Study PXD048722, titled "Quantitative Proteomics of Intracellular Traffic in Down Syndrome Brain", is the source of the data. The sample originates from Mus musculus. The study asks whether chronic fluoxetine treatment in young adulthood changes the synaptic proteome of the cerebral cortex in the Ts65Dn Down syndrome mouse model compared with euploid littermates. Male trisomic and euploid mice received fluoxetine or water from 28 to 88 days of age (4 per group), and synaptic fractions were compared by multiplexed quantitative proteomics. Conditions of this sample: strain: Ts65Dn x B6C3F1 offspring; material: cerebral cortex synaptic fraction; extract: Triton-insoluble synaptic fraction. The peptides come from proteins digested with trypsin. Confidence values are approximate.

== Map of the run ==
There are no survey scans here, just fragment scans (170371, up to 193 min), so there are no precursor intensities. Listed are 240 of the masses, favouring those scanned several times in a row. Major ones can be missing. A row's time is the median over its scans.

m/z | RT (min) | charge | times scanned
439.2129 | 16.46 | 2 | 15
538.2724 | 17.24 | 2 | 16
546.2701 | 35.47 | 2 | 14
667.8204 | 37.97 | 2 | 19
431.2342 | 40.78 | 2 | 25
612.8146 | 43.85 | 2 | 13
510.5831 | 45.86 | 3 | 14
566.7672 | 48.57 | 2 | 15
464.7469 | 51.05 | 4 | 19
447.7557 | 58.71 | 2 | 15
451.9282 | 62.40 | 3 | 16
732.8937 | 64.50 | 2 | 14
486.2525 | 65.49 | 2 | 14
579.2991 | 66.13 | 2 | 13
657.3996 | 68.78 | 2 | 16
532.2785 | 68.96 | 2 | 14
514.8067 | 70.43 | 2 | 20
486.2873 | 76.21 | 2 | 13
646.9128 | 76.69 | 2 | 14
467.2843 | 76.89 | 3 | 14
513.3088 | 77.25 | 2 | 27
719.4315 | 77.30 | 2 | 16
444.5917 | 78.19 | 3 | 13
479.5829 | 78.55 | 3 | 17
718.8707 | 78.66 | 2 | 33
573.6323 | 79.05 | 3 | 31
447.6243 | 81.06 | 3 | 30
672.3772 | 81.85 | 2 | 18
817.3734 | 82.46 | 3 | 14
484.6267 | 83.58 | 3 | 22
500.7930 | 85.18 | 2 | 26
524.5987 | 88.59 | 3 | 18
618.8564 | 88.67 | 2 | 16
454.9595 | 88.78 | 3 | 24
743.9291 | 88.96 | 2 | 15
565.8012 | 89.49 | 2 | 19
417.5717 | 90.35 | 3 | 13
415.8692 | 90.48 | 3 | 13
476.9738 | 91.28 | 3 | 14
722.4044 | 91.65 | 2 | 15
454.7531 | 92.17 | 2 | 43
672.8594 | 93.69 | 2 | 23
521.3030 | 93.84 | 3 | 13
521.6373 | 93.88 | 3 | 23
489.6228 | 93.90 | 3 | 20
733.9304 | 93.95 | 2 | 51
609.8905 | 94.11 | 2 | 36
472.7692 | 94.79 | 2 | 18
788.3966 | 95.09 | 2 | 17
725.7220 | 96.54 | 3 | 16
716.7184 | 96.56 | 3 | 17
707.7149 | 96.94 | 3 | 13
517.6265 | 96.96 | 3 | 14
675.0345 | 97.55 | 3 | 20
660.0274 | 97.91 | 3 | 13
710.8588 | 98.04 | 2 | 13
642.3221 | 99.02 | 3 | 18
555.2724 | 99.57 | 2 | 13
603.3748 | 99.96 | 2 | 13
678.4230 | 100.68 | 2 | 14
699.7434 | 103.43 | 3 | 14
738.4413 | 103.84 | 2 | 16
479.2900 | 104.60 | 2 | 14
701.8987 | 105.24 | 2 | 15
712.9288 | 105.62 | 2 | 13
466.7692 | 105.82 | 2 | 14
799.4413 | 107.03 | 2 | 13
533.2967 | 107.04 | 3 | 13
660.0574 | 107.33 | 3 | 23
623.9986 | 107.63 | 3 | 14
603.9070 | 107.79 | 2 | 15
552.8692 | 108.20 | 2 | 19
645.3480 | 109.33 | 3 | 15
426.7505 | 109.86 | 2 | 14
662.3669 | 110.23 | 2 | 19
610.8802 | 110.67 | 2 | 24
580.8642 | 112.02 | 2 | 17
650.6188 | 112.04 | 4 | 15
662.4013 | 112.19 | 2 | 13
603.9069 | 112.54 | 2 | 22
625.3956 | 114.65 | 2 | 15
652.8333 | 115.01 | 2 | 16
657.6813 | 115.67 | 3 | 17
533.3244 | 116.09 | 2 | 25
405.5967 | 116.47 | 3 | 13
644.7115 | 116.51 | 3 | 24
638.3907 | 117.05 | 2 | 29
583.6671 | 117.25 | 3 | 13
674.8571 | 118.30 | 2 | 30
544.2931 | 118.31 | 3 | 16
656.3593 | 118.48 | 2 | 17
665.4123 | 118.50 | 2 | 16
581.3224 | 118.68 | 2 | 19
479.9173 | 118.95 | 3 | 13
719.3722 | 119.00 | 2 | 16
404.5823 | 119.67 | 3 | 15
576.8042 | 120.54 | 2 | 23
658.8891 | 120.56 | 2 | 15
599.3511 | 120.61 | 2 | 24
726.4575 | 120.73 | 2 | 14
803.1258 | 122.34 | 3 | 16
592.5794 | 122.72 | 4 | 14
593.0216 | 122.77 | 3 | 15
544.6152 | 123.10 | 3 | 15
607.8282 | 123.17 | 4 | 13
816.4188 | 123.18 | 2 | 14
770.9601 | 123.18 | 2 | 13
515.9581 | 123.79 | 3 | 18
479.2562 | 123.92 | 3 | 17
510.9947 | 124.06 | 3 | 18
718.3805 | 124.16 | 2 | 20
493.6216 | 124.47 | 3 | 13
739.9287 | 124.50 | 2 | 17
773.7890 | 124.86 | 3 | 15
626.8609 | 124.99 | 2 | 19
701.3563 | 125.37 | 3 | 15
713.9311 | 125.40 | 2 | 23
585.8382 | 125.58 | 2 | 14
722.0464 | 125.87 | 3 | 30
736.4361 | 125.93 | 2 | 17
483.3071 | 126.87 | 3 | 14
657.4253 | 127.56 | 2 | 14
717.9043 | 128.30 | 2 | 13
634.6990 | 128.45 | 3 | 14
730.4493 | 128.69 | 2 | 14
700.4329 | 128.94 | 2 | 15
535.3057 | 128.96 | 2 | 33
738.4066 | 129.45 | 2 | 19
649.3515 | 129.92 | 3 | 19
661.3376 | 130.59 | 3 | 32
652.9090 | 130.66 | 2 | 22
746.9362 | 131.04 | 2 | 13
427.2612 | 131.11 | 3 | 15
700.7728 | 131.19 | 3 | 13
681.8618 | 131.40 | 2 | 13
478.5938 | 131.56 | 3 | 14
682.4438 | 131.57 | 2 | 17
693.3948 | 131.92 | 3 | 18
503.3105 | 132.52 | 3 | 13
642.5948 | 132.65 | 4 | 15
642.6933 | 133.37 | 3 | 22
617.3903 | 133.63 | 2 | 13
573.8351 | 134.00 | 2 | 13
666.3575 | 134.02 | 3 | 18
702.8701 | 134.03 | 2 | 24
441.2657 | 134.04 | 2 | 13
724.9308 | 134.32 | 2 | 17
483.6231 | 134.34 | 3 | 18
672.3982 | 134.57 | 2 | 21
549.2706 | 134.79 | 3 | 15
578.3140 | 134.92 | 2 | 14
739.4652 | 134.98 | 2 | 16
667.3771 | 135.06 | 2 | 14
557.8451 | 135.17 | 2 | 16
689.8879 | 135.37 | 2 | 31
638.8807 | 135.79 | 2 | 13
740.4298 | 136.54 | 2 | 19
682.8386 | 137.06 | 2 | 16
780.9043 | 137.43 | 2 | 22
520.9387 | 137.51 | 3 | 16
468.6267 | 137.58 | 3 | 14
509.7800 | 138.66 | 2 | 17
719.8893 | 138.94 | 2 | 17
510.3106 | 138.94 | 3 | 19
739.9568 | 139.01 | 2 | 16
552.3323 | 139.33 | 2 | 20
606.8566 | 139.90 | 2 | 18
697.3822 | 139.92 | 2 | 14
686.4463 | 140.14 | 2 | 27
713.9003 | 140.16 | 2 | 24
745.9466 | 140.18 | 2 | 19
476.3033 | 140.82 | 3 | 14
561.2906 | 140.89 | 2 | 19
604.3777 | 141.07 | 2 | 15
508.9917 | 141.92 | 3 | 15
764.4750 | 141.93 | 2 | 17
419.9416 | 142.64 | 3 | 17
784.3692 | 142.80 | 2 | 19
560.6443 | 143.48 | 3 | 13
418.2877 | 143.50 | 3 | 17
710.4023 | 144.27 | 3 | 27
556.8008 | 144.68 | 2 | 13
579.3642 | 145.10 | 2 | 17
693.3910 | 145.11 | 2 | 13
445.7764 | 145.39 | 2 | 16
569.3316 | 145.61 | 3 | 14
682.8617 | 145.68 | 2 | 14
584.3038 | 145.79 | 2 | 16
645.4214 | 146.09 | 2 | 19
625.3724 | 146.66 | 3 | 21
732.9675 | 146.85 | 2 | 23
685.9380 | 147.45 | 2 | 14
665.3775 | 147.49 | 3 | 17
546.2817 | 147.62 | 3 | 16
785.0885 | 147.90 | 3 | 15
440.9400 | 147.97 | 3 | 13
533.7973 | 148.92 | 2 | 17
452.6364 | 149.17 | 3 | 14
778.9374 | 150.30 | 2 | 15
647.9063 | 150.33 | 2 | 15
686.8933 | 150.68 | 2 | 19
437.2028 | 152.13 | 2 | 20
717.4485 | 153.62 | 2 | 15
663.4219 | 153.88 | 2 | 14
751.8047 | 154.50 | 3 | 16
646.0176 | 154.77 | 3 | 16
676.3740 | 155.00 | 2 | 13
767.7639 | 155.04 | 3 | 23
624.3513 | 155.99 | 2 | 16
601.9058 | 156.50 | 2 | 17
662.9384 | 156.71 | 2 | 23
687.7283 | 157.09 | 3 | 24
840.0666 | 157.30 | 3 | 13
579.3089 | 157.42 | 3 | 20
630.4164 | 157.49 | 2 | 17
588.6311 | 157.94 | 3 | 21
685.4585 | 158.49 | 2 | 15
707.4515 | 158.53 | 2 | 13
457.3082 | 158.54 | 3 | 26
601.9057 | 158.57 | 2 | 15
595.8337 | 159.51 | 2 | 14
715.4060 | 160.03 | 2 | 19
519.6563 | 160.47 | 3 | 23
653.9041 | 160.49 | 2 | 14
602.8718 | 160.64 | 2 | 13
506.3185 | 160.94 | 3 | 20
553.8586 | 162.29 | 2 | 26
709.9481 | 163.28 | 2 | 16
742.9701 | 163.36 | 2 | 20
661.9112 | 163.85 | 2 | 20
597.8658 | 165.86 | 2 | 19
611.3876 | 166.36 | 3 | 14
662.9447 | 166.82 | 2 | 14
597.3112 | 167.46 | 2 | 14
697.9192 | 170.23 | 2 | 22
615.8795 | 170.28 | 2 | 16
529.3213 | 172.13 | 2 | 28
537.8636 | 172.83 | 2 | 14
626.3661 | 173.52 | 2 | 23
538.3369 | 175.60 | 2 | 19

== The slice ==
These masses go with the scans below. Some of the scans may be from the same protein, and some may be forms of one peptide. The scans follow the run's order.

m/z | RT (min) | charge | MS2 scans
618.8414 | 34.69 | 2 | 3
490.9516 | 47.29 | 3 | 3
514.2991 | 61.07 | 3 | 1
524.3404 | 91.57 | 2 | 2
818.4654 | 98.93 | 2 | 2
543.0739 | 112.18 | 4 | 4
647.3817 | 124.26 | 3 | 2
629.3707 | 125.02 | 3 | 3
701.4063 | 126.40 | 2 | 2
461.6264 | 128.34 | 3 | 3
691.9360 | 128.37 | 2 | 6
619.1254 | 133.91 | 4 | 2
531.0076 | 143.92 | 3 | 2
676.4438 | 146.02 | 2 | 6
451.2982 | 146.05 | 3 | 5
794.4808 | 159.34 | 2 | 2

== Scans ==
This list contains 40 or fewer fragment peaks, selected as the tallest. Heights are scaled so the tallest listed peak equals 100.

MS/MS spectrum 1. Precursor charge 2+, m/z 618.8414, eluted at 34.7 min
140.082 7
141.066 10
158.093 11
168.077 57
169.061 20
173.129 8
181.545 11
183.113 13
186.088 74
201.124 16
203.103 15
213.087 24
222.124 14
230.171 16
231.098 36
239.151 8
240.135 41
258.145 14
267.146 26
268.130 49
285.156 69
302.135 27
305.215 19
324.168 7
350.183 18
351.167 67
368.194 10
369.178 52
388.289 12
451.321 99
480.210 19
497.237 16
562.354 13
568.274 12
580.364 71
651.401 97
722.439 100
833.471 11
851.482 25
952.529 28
Potential peptides:
- QGVTEAAEK[+304.2071], very strong
Protein: Beta-synuclein (Sncb, Q91ZZ3) (or a close relative)
Assignments:
m/z 722.44: y4+
m/z 451.32: y1+
m/z 651.40: y3+
m/z 186.09: b2+
m/z 580.36: y2+
m/z 285.16: b3+
m/z 168.08: b2-H2O+
m/z 369.18: b4-NH3+
m/z 268.13: b3-NH3+
m/z 240.14: internal-GVT-H2O
m/z 231.10: internal-TE
m/z 952.53: y6+
m/z 302.14: internal-TEA
m/z 267.15: b3-H2O+
m/z 851.48: y5+
m/z 213.09: internal-TE-H2O
m/z 169.06: b2-NH3+
m/z 305.22: cleaved tag
m/z 497.24: b5-H2O+
m/z 201.12: internal-VT
m/z 203.10: internal-TE-CO
m/z 258.15: internal-GVT
m/z 183.11: internal-VT-H2O
m/z 562.35: y2-H2O+
m/z 568.27: b6-H2O+
m/z 833.47: y5-H2O+
m/z 158.09: a2+
m/z 368.19: b4-H2O+
m/z 173.13: internal-VT-CO

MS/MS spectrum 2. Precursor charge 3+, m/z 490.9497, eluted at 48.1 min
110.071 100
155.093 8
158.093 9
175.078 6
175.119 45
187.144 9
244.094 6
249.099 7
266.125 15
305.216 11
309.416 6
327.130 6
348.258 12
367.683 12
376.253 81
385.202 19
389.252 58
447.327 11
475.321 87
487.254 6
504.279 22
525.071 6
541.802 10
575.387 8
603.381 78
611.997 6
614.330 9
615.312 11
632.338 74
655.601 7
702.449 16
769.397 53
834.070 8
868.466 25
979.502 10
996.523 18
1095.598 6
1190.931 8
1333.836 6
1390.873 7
Potential peptides:
- [+304.2071]-AVQVHQDTLR, very strong
Protein: Protein argonaute-1 (Ago1, Q8CJG1) (or a close relative)
Assignments:
m/z 110.07: Imm-H
m/z 475.32: b2+
m/z 376.25: b1+
m/z 603.38: b3+
m/z 632.34: y5+
m/z 389.25: y3+
m/z 769.40: y6+
m/z 175.12: y1+
m/z 868.47: y7+
m/z 504.28: y4+
m/z 385.20: y6++
m/z 996.52: y8+
m/z 702.45: b4+
m/z 266.13: internal-HQ
m/z 348.26: a1+
m/z 447.33: a2+
m/z 305.22: cleaved tag
m/z 615.31: y5-NH3+
m/z 541.80: b7++
m/z 979.50: y8-NH3+
m/z 614.33: y5-H2O+
m/z 158.09: y1-NH3+
m/z 575.39: a3+
m/z 244.09: internal-QD
m/z 1095.60: y9+
m/z 487.25: y4-NH3+

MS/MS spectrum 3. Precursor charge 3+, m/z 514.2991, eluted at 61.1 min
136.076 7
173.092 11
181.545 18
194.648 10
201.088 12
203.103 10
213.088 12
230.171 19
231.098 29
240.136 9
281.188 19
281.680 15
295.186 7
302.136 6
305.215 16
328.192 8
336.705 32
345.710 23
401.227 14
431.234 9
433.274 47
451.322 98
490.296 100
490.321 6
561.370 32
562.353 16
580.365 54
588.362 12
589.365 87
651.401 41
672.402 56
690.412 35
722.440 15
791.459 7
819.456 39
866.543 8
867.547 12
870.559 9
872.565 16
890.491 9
Relative to scan 1, this peptide measures about 304.21 Da heavier. Recurring here: scan 1's y1+, y2+, y3+ and y4+. Shifted by that mass: that scan's b2+ to 490.30, b3+ to 589.37.
Potential peptides:
- [+304.2071]-QGVTEAAEK[+304.2071], very strong
Protein: Beta-synuclein (Sncb, Q91ZZ3) (or a close relative)
Assignments:
m/z 490.30: b2+
m/z 451.32: y1+
m/z 589.37: b3+
m/z 672.40: b4-H2O+
m/z 580.37: y2+
m/z 433.27: b1+
m/z 651.40: y3+
m/z 819.46: b5+
m/z 690.41: b4+
m/z 561.37: a3+
m/z 231.10: internal-TE
m/z 562.35: y2-H2O+
m/z 305.22: cleaved tag
m/z 281.68: y2-H2O++
m/z 722.44: y4+
m/z 201.09: internal-EA
m/z 213.09: internal-TE-H2O
m/z 173.09: internal-EA-CO
m/z 203.10: internal-TE-CO
m/z 890.49: b6+
m/z 791.46: a5+
m/z 302.14: internal-TEA

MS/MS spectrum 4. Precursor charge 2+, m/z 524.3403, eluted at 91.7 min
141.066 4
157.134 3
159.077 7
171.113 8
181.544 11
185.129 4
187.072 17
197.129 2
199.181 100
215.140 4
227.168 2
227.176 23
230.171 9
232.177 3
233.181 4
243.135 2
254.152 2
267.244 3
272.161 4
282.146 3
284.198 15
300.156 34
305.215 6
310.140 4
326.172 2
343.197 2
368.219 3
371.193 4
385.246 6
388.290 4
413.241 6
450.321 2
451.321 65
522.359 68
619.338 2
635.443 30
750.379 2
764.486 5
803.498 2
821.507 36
Potential peptides:
- LIGELAK[+304.2071], very strong
Protein: Protein S100-A13 (S100a13, P97352)
Assignments:
m/z 199.18: a2+
m/z 522.36: y2+
m/z 451.32: y1+
m/z 821.51: y5+
m/z 300.16: internal-IGE
m/z 635.44: y3+
m/z 227.18: b2+
m/z 187.07: internal-GE
m/z 284.20: b3+
m/z 171.11: internal-IG
m/z 159.08: internal-GE-CO
m/z 413.24: b4+
m/z 385.25: a4+
m/z 305.22: cleaved tag
m/z 764.49: y4+
m/z 371.19: internal-GELA
m/z 185.13: internal-LA
m/z 215.14: internal-EL-CO
m/z 282.15: internal-IGE-H2O
m/z 157.13: internal-LA-CO
m/z 243.14: internal-EL
m/z 803.50: y5-H2O+

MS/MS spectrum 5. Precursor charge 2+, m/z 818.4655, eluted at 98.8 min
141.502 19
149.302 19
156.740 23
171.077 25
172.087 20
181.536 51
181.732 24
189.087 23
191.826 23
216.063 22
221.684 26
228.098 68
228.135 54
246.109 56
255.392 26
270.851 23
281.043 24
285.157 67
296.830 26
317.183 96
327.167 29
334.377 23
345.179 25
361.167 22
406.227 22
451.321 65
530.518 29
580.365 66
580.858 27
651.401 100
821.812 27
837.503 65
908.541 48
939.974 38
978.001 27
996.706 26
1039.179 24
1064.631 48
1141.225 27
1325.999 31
Potential peptides:
- TSGVVQGVASVAEK[+304.2071], very strong
Protein: Beta-synuclein (Sncb, Q91ZZ3)
Assignments:
m/z 651.40: y3+
m/z 317.18: a4+
m/z 228.10: b3-H2O+
m/z 285.16: internal-VQG
m/z 580.37: y2+
m/z 837.50: y5+
m/z 451.32: y1+
m/z 246.11: b3+
m/z 228.14: internal-VQ
m/z 1064.63: y8+
m/z 908.54: y6+
m/z 327.17: b4-H2O+
m/z 171.08: b2-H2O+
m/z 345.18: b4+
m/z 189.09: b2+

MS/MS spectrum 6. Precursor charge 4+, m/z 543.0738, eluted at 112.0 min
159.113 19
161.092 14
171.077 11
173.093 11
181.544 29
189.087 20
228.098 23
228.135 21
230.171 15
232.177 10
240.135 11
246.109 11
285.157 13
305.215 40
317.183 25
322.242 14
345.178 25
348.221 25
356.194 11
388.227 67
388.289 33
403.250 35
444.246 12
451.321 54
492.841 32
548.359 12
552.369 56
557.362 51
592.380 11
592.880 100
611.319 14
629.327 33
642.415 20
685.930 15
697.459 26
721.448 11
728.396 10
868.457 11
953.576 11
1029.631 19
Compared with scan 5, the neutral mass is about 533.35 Da heavier. Recurring here: scan 5's b2+, b3+, b4+ and y1+.
Potential peptides:
- TSGVVQGVASVAEK[+304.2071]TK[+304.2071], very strong
Protein: Beta-synuclein (Sncb, Q91ZZ3)
Assignments:
m/z 592.88: y5++
m/z 552.37: y2+
m/z 451.32: y1+
m/z 557.36: y4++
m/z 305.22: cleaved tag
m/z 629.33: b7+
m/z 492.84: y3++
m/z 345.18: b4+
m/z 317.18: a4+
m/z 228.10: b3-H2O+
m/z 228.14: internal-VQ
m/z 189.09: b2+
m/z 642.42: y6++
m/z 685.93: y7++
m/z 611.32: b7-H2O+
m/z 161.09: a2+
m/z 285.16: internal-VQG
m/z 444.25: b5+
m/z 548.36: y4-H2O++
m/z 721.45: y8++
m/z 868.46: b10-H2O+
m/z 246.11: b3+
m/z 171.08: b2-H2O+
m/z 356.19: internal-QGVA
m/z 728.40: b8+

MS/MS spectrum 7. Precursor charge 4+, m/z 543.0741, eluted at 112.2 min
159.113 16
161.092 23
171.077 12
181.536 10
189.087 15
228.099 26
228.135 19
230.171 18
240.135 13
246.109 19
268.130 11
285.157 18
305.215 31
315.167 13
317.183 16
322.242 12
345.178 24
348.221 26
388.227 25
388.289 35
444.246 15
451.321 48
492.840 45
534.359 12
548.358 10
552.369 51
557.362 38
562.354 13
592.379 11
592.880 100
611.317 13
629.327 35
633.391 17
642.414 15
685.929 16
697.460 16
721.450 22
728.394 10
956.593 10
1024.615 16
The same precursor as scan 6 and at about the same time. The peaks in common include scan 6's y1+, y2+, y3++, y4++, y5++, y6++, y7++ and y8++.
Potential peptides:
- TSGVVQGVASVAEK[+304.2071]TK[+304.2071], very strong
Protein: Beta-synuclein (Sncb, Q91ZZ3)
Assignments:
m/z 592.88: y5++
m/z 552.37: y2+
m/z 451.32: y1+
m/z 492.84: y3++
m/z 557.36: y4++
m/z 629.33: b7+
m/z 305.22: cleaved tag
m/z 228.10: b3-H2O+
m/z 345.18: b4+
m/z 161.09: a2+
m/z 721.45: y8++
m/z 246.11: b3+
m/z 228.14: internal-VQ
m/z 285.16: internal-VQG
m/z 633.39: internal-AEK[+304.2071]
m/z 317.18: a4+
m/z 685.93: y7++
m/z 189.09: b2+
m/z 642.41: y6++
m/z 444.25: b5+
m/z 315.17: internal-GVAS
m/z 562.35: internal-EK[+304.2071]
m/z 611.32: b7-H2O+
m/z 171.08: b2-H2O+
m/z 534.36: y2-H2O+
m/z 728.39: b8+
m/z 548.36: y4-H2O++

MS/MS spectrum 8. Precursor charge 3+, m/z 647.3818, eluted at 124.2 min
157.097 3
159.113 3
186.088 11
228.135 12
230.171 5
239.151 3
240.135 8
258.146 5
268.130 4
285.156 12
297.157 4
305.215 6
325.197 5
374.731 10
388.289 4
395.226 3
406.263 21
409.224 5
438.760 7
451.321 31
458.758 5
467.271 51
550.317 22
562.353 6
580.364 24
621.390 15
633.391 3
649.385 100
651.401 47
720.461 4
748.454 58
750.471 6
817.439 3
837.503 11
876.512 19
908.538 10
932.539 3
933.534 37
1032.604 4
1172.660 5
Against scan 5, this peptide measures about 304.21 Da heavier. Shared peaks include that scan's y1+, y2+, y3+, y5+ and y6+. Moved by the same mass: that scan's b3+ to 550.32, b4+ to 649.39.
Potential peptides:
- [+304.2071]-TSGVVQGVASVAEK[+304.2071], very strong
Protein: Beta-synuclein (Sncb, Q91ZZ3)
Assignments:
m/z 649.39: b4+
m/z 748.45: b5+
m/z 651.40: y3+
m/z 933.53: b7+
m/z 451.32: y1+
m/z 580.36: y2+
m/z 550.32: b3+
m/z 406.26: b1+
m/z 876.51: b6+
m/z 621.39: a4+
m/z 285.16: internal-VQG
m/z 228.14: internal-VQ
m/z 837.50: y5+
m/z 186.09: internal-QG
m/z 908.54: y6+
m/z 240.14: internal-VAS-H2O
m/z 305.22: cleaved tag
m/z 562.35: y2-H2O+
m/z 750.47: y4+
m/z 258.15: internal-VAS
m/z 1172.66: b10-H2O+
m/z 1032.60: b8+
m/z 720.46: a5+
m/z 157.10: internal-GV
m/z 633.39: y3-H2O+

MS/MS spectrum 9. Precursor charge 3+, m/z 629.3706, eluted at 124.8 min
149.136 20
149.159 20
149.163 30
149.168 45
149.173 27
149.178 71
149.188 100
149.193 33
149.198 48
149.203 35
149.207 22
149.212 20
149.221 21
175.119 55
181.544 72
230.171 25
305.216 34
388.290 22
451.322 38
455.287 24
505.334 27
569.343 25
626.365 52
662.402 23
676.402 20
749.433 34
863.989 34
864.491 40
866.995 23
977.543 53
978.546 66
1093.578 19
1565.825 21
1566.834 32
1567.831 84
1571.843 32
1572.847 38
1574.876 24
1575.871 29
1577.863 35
Potential peptides:
- [+304.2071]-GK[+304.2071]DVENVFTIR, strong
Protein: Apoptosis-inducing factor 3 (Aifm3, Q3TY86)
Assignments:
m/z 175.12: y1+
m/z 977.54: y8+
m/z 626.37: b6++
m/z 305.22: cleaved tag
m/z 749.43: y6+
m/z 569.34: b5++
m/z 455.29: b3++

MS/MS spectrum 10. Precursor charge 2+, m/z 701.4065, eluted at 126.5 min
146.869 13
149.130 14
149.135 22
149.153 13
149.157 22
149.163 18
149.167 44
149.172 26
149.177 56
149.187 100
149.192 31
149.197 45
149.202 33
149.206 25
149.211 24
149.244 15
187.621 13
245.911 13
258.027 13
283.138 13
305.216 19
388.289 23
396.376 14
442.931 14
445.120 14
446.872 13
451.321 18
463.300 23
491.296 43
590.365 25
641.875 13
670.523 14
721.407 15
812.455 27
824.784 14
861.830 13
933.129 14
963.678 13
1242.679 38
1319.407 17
Potential peptides: unidentified

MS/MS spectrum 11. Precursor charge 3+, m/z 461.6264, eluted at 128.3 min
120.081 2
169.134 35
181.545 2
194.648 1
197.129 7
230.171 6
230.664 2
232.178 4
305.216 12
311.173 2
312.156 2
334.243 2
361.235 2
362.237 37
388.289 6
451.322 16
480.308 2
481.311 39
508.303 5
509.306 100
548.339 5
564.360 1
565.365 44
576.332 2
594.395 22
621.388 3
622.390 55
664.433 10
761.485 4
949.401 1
Potential peptides:
- [+304.2071]-GFIPVNK[+304.2071], very strong
Protein: Apoptosis-inducing factor 3 (Aifm3, Q3TY86)
Assignments:
m/z 509.31: b2+
m/z 622.39: b3+
m/z 565.37: y2+
m/z 481.31: a2+
m/z 362.24: b1+
m/z 169.13: internal-PV-CO
m/z 594.40: a3+
m/z 451.32: y1+
m/z 305.22: cleaved tag
m/z 664.43: y3+
m/z 197.13: internal-PV
m/z 548.34: y2-NH3+
m/z 761.49: y4+
m/z 120.08: Imm-F
m/z 311.17: internal-PVN
m/z 334.24: a1+

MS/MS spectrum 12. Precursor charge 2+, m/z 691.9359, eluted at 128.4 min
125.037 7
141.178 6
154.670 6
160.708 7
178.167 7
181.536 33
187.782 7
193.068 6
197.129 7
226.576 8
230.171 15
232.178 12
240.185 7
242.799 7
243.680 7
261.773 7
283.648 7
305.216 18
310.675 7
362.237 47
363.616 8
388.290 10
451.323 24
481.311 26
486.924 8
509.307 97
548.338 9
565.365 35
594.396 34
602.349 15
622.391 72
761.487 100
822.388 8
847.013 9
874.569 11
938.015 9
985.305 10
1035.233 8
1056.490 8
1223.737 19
Same neutral mass as scan 11, at another charge and at about the same time. Recurring here: that scan's b1+, b2+, b3+, y1+, y2+ and y4+.
Potential peptides:
- [+304.2071]-GFIPVNK[+304.2071], very strong
Protein: Apoptosis-inducing factor 3 (Aifm3, Q3TY86)
Assignments:
m/z 761.49: y4+
m/z 509.31: b2+
m/z 622.39: b3+
m/z 362.24: b1+
m/z 565.37: y2+
m/z 594.40: a3+
m/z 481.31: a2+
m/z 451.32: y1+
m/z 305.22: cleaved tag
m/z 874.57: y5+
m/z 548.34: y2-NH3+
m/z 197.13: internal-PV

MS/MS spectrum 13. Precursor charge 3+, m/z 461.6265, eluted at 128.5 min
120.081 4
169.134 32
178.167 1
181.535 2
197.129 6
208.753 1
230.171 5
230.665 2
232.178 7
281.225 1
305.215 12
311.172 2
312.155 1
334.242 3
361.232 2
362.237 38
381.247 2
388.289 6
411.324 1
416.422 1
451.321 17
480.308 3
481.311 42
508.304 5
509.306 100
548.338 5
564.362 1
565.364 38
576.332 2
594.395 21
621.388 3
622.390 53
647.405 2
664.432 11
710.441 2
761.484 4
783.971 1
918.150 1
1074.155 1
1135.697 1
Same precursor as scan 11 and at about the same time. Recurring here: that scan's b1+, b2+, b3+, y1+, y2+, y3+ and y4+.
Potential peptides:
- [+304.2071]-GFIPVNK[+304.2071], very strong
Protein: Apoptosis-inducing factor 3 (Aifm3, Q3TY86)
Assignments:
m/z 509.31: b2+
m/z 622.39: b3+
m/z 481.31: a2+
m/z 565.36: y2+
m/z 362.24: b1+
m/z 169.13: internal-PV-CO
m/z 594.40: a3+
m/z 451.32: y1+
m/z 305.22: cleaved tag
m/z 664.43: y3+
m/z 197.13: internal-PV
m/z 548.34: y2-NH3+
m/z 761.48: y4+
m/z 120.08: Imm-F
m/z 334.24: a1+
m/z 647.41: y3-NH3+
m/z 311.17: internal-PVN
m/z 381.25: y4++

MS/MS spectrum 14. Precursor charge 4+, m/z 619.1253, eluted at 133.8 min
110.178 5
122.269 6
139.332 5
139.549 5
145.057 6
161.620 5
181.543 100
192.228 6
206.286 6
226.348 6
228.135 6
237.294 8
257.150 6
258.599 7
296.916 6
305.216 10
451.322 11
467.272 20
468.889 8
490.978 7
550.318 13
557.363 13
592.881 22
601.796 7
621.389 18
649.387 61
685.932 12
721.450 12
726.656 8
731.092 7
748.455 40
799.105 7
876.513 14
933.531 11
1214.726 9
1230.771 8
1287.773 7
Compared with scan 7, this peptide measures about 304.20 Da heavier. Recurring here: that scan's y1+, y4++, y5++, y7++ and y8++. Shifted by that mass: that scan's b3+ to 550.32, b4+ to 649.39, b5+ to 748.46, b7+ to 933.53.
Potential peptides:
- [+304.2071]-TSGVVQGVASVAEK[+304.2071]TK[+304.2071], very strong
Protein: Beta-synuclein (Sncb, Q91ZZ3)
Assignments:
m/z 649.39: b4+
m/z 748.46: b5+
m/z 592.88: y5++
m/z 621.39: a4+
m/z 876.51: b6+
m/z 557.36: y4++
m/z 550.32: b3+
m/z 685.93: y7++
m/z 721.45: y8++
m/z 933.53: b7+
m/z 451.32: y1+
m/z 305.22: cleaved tag
m/z 228.14: internal-VQ

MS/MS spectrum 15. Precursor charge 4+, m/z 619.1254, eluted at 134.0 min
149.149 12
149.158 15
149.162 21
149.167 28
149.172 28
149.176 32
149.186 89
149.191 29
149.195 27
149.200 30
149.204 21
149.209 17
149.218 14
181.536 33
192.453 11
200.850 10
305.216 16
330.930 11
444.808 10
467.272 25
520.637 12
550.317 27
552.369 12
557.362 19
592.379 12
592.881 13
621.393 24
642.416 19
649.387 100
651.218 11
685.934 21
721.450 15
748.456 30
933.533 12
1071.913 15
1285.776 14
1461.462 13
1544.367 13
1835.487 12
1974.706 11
The same precursor as scan 14 and at about the same time. The peaks in common include scan 14's b3+, b4+, b5+, b7+, y4++, y5++, y7++ and y8++.
Potential peptides:
- [+304.2071]-TSGVVQGVASVAEK[+304.2071]TK[+304.2071], very strong
Protein: Beta-synuclein (Sncb, Q91ZZ3)
Assignments:
m/z 649.39: b4+
m/z 748.46: b5+
m/z 550.32: b3+
m/z 621.39: a4+
m/z 685.93: y7++
m/z 642.42: y6++
m/z 557.36: y4++
m/z 305.22: cleaved tag
m/z 721.45: y8++
m/z 592.88: y5++
m/z 552.37: y2+
m/z 933.53: b7+

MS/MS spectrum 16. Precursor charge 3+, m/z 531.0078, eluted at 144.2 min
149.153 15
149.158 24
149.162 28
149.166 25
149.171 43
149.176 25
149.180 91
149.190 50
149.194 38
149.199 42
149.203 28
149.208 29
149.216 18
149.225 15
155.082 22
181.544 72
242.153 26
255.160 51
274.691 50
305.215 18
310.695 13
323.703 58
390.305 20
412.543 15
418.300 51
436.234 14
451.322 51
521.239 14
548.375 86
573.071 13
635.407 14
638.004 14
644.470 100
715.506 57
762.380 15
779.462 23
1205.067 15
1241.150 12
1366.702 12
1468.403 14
Potential peptides:
- [+304.2071]-LLLAPGSSPK[+304.2071], very strong
Protein: Apoptosis-inducing factor 3 (Aifm3, Q3TY86)
Assignments:
m/z 644.47: b3+
m/z 548.38: y2+
m/z 715.51: b4+
m/z 418.30: b1+
m/z 451.32: y1+
m/z 274.69: y2++
m/z 779.46: y5+
m/z 390.31: a1+
m/z 305.22: cleaved tag
m/z 635.41: y3+

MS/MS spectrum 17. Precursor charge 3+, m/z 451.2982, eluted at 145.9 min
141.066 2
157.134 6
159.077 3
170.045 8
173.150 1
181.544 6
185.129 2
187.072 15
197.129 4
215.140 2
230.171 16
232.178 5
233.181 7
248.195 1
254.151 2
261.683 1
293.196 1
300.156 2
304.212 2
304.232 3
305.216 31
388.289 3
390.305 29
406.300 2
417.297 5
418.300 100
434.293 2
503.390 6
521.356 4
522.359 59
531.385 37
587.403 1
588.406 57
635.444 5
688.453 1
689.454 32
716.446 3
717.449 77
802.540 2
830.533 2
Compared with scan 4, the neutral mass is about 304.21 Da heavier. The peaks in common include that scan's y2+ and y3+. Moved by the same mass: scan 4's b2+ to 531.39, b3+ to 588.41, b4+ to 717.45.
Potential peptides:
- [+304.2071]-LIGELAK[+304.2071], moderate
- [+304.2071]-LLADLAK[+304.2071], very weak
Protein: Protein S100-A13 (S100a13, P97352), if the peptide is right
Assignments (first sequence):
m/z 418.30: b1+
m/z 717.45: b4+
m/z 522.36: y2+
m/z 588.41: b3+
m/z 531.39: b2+
m/z 689.45: a4+
m/z 305.22: cleaved tag
m/z 390.31: a1+
m/z 187.07: internal-GE
m/z 503.39: a2+
m/z 157.13: internal-LA-CO
m/z 635.44: y3+
m/z 159.08: internal-GE-CO
m/z 830.53: b5+
m/z 434.29: y1-NH3+
m/z 300.16: internal-IGE
m/z 185.13: internal-LA
m/z 802.54: a5+
m/z 261.68: y2++

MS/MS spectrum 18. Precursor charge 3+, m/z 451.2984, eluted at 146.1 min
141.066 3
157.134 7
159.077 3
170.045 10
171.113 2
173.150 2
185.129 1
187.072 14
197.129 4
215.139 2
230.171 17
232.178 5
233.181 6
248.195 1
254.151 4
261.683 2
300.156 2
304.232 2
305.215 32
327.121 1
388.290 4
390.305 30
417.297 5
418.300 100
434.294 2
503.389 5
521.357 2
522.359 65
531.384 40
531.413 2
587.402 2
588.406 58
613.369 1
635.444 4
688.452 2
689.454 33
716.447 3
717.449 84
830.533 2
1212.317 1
Against scan 4, the neutral mass is about 304.21 Da heavier. Shared peaks include that scan's y2+ and y3+. Moved by the same mass: scan 4's b2+ to 531.38, b3+ to 588.41, b4+ to 717.45.
Potential peptides:
- [+304.2071]-LIGELAK[+304.2071], moderate
- [+304.2071]-LLADLAK[+304.2071], very weak
Protein: Protein S100-A13 (S100a13, P97352), if the peptide is right
Assignments (first sequence):
m/z 418.30: b1+
m/z 717.45: b4+
m/z 522.36: y2+
m/z 588.41: b3+
m/z 531.38: b2+
m/z 689.45: a4+
m/z 305.22: cleaved tag
m/z 390.31: a1+
m/z 187.07: internal-GE
m/z 157.13: internal-LA-CO
m/z 503.39: a2+
m/z 635.44: y3+
m/z 159.08: internal-GE-CO
m/z 261.68: y2++
m/z 171.11: internal-IG
m/z 830.53: b5+
m/z 434.29: y1-NH3+
m/z 300.16: internal-IGE
m/z 185.13: internal-LA

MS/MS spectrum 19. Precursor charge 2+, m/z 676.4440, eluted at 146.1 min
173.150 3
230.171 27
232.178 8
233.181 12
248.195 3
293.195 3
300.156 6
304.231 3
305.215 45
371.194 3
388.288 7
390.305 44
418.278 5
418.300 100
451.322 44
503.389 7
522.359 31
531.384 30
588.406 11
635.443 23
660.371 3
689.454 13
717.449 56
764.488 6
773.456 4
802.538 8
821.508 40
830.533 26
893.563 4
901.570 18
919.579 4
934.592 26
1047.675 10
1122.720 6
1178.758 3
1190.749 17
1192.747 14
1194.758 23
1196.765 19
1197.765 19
Compared with scan 4, the neutral mass is about 304.21 Da heavier. Recurring here: scan 4's y1+, y2+, y3+, y4+ and y5+. Moved by the same mass: scan 4's b2+ to 531.38, b3+ to 588.41, b4+ to 717.45.
Potential peptides:
- [+304.2071]-LIGELAK[+304.2071], very strong
Protein: Protein S100-A13 (S100a13, P97352)
Assignments:
m/z 418.30: b1+
m/z 717.45: b4+
m/z 305.22: cleaved tag
m/z 451.32: y1+
m/z 390.31: a1+
m/z 821.51: y5+
m/z 522.36: y2+
m/z 531.38: b2+
m/z 830.53: b5+
m/z 934.59: y6+
m/z 635.44: y3+
m/z 901.57: b6+
m/z 689.45: a4+
m/z 588.41: b3+
m/z 802.54: a5+
m/z 503.39: a2+
m/z 764.49: y4+
m/z 300.16: internal-IGE
m/z 371.19: internal-GELA

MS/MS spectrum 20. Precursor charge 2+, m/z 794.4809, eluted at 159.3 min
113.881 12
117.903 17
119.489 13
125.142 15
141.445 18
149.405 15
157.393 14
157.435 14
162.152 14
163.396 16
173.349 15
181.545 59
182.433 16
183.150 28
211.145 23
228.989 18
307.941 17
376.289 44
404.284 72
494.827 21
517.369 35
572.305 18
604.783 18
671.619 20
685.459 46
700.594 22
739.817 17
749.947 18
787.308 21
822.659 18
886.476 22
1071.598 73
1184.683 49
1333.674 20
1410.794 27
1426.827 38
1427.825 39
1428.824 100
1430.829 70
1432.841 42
Potential peptides:
- [+304.2071]-VLPAPILQYGGR, strong
Protein: Protein argonaute-1 (Ago1, Q8CJG1)
Assignments:
m/z 1071.60: y10+
m/z 404.28: b1+
m/z 1184.68: y11+
m/z 685.46: b4+
m/z 376.29: a1+
m/z 517.37: b2+
m/z 886.48: y8-NH3+

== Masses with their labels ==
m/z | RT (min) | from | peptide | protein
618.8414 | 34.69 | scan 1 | QGVTEAAEK[+304.2071] | Sncb (or a close relative)
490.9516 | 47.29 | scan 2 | [+304.2071]-AVQVHQDTLR | Ago1 (or a close relative)
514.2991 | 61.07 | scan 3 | [+304.2071]-QGVTEAAEK[+304.2071] | Sncb (or a close relative)
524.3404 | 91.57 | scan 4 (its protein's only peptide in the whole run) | LIGELAK[+304.2071] | S100a13 (rests on one peptide)
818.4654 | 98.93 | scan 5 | TSGVVQGVASVAEK[+304.2071] | Sncb
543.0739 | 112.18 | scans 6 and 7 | TSGVVQGVASVAEK[+304.2071]TK[+304.2071] | Sncb
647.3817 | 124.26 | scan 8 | [+304.2071]-TSGVVQGVASVAEK[+304.2071] | Sncb
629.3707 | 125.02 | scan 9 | [+304.2071]-GK[+304.2071]DVENVFTIR | Aifm3
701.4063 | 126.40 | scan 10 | not assigned | -
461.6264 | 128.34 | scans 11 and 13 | [+304.2071]-GFIPVNK[+304.2071] | Aifm3
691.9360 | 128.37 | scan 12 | [+304.2071]-GFIPVNK[+304.2071] | Aifm3
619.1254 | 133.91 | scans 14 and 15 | [+304.2071]-TSGVVQGVASVAEK[+304.2071]TK[+304.2071] | Sncb
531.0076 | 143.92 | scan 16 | [+304.2071]-LLLAPGSSPK[+304.2071] | Aifm3
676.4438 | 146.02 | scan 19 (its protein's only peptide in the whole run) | [+304.2071]-LIGELAK[+304.2071] | S100a13 (rests on one peptide)
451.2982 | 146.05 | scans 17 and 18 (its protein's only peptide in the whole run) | [+304.2071]-LIGELAK[+304.2071] (uncertain) | S100a13, if the peptide is right (rests on one peptide)
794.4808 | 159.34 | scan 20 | [+304.2071]-VLPAPILQYGGR | Ago1

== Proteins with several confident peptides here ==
- Scans 1, 3, 5, 6, 7, 8, 14 and 15: 3 peptides of Beta-synuclein (Sncb, Q91ZZ3). These scans cover residues 24-32 and 44-59 of its 133 residues. 1 of the peptides could also come from a close relative.
- Scans 2 and 20: 2 peptides of Protein argonaute-1 (Ago1, Q8CJG1). These scans cover residues 410-421 and 843-852 of its 857 residues. 1 of the peptides could also come from a close relative.
- Scans 9, 11, 12, 13 and 16: 3 peptides of Apoptosis-inducing factor 3 (Aifm3, Q3TY86). These scans cover residues 293-302, 308-318 and 447-453 of its 605 residues.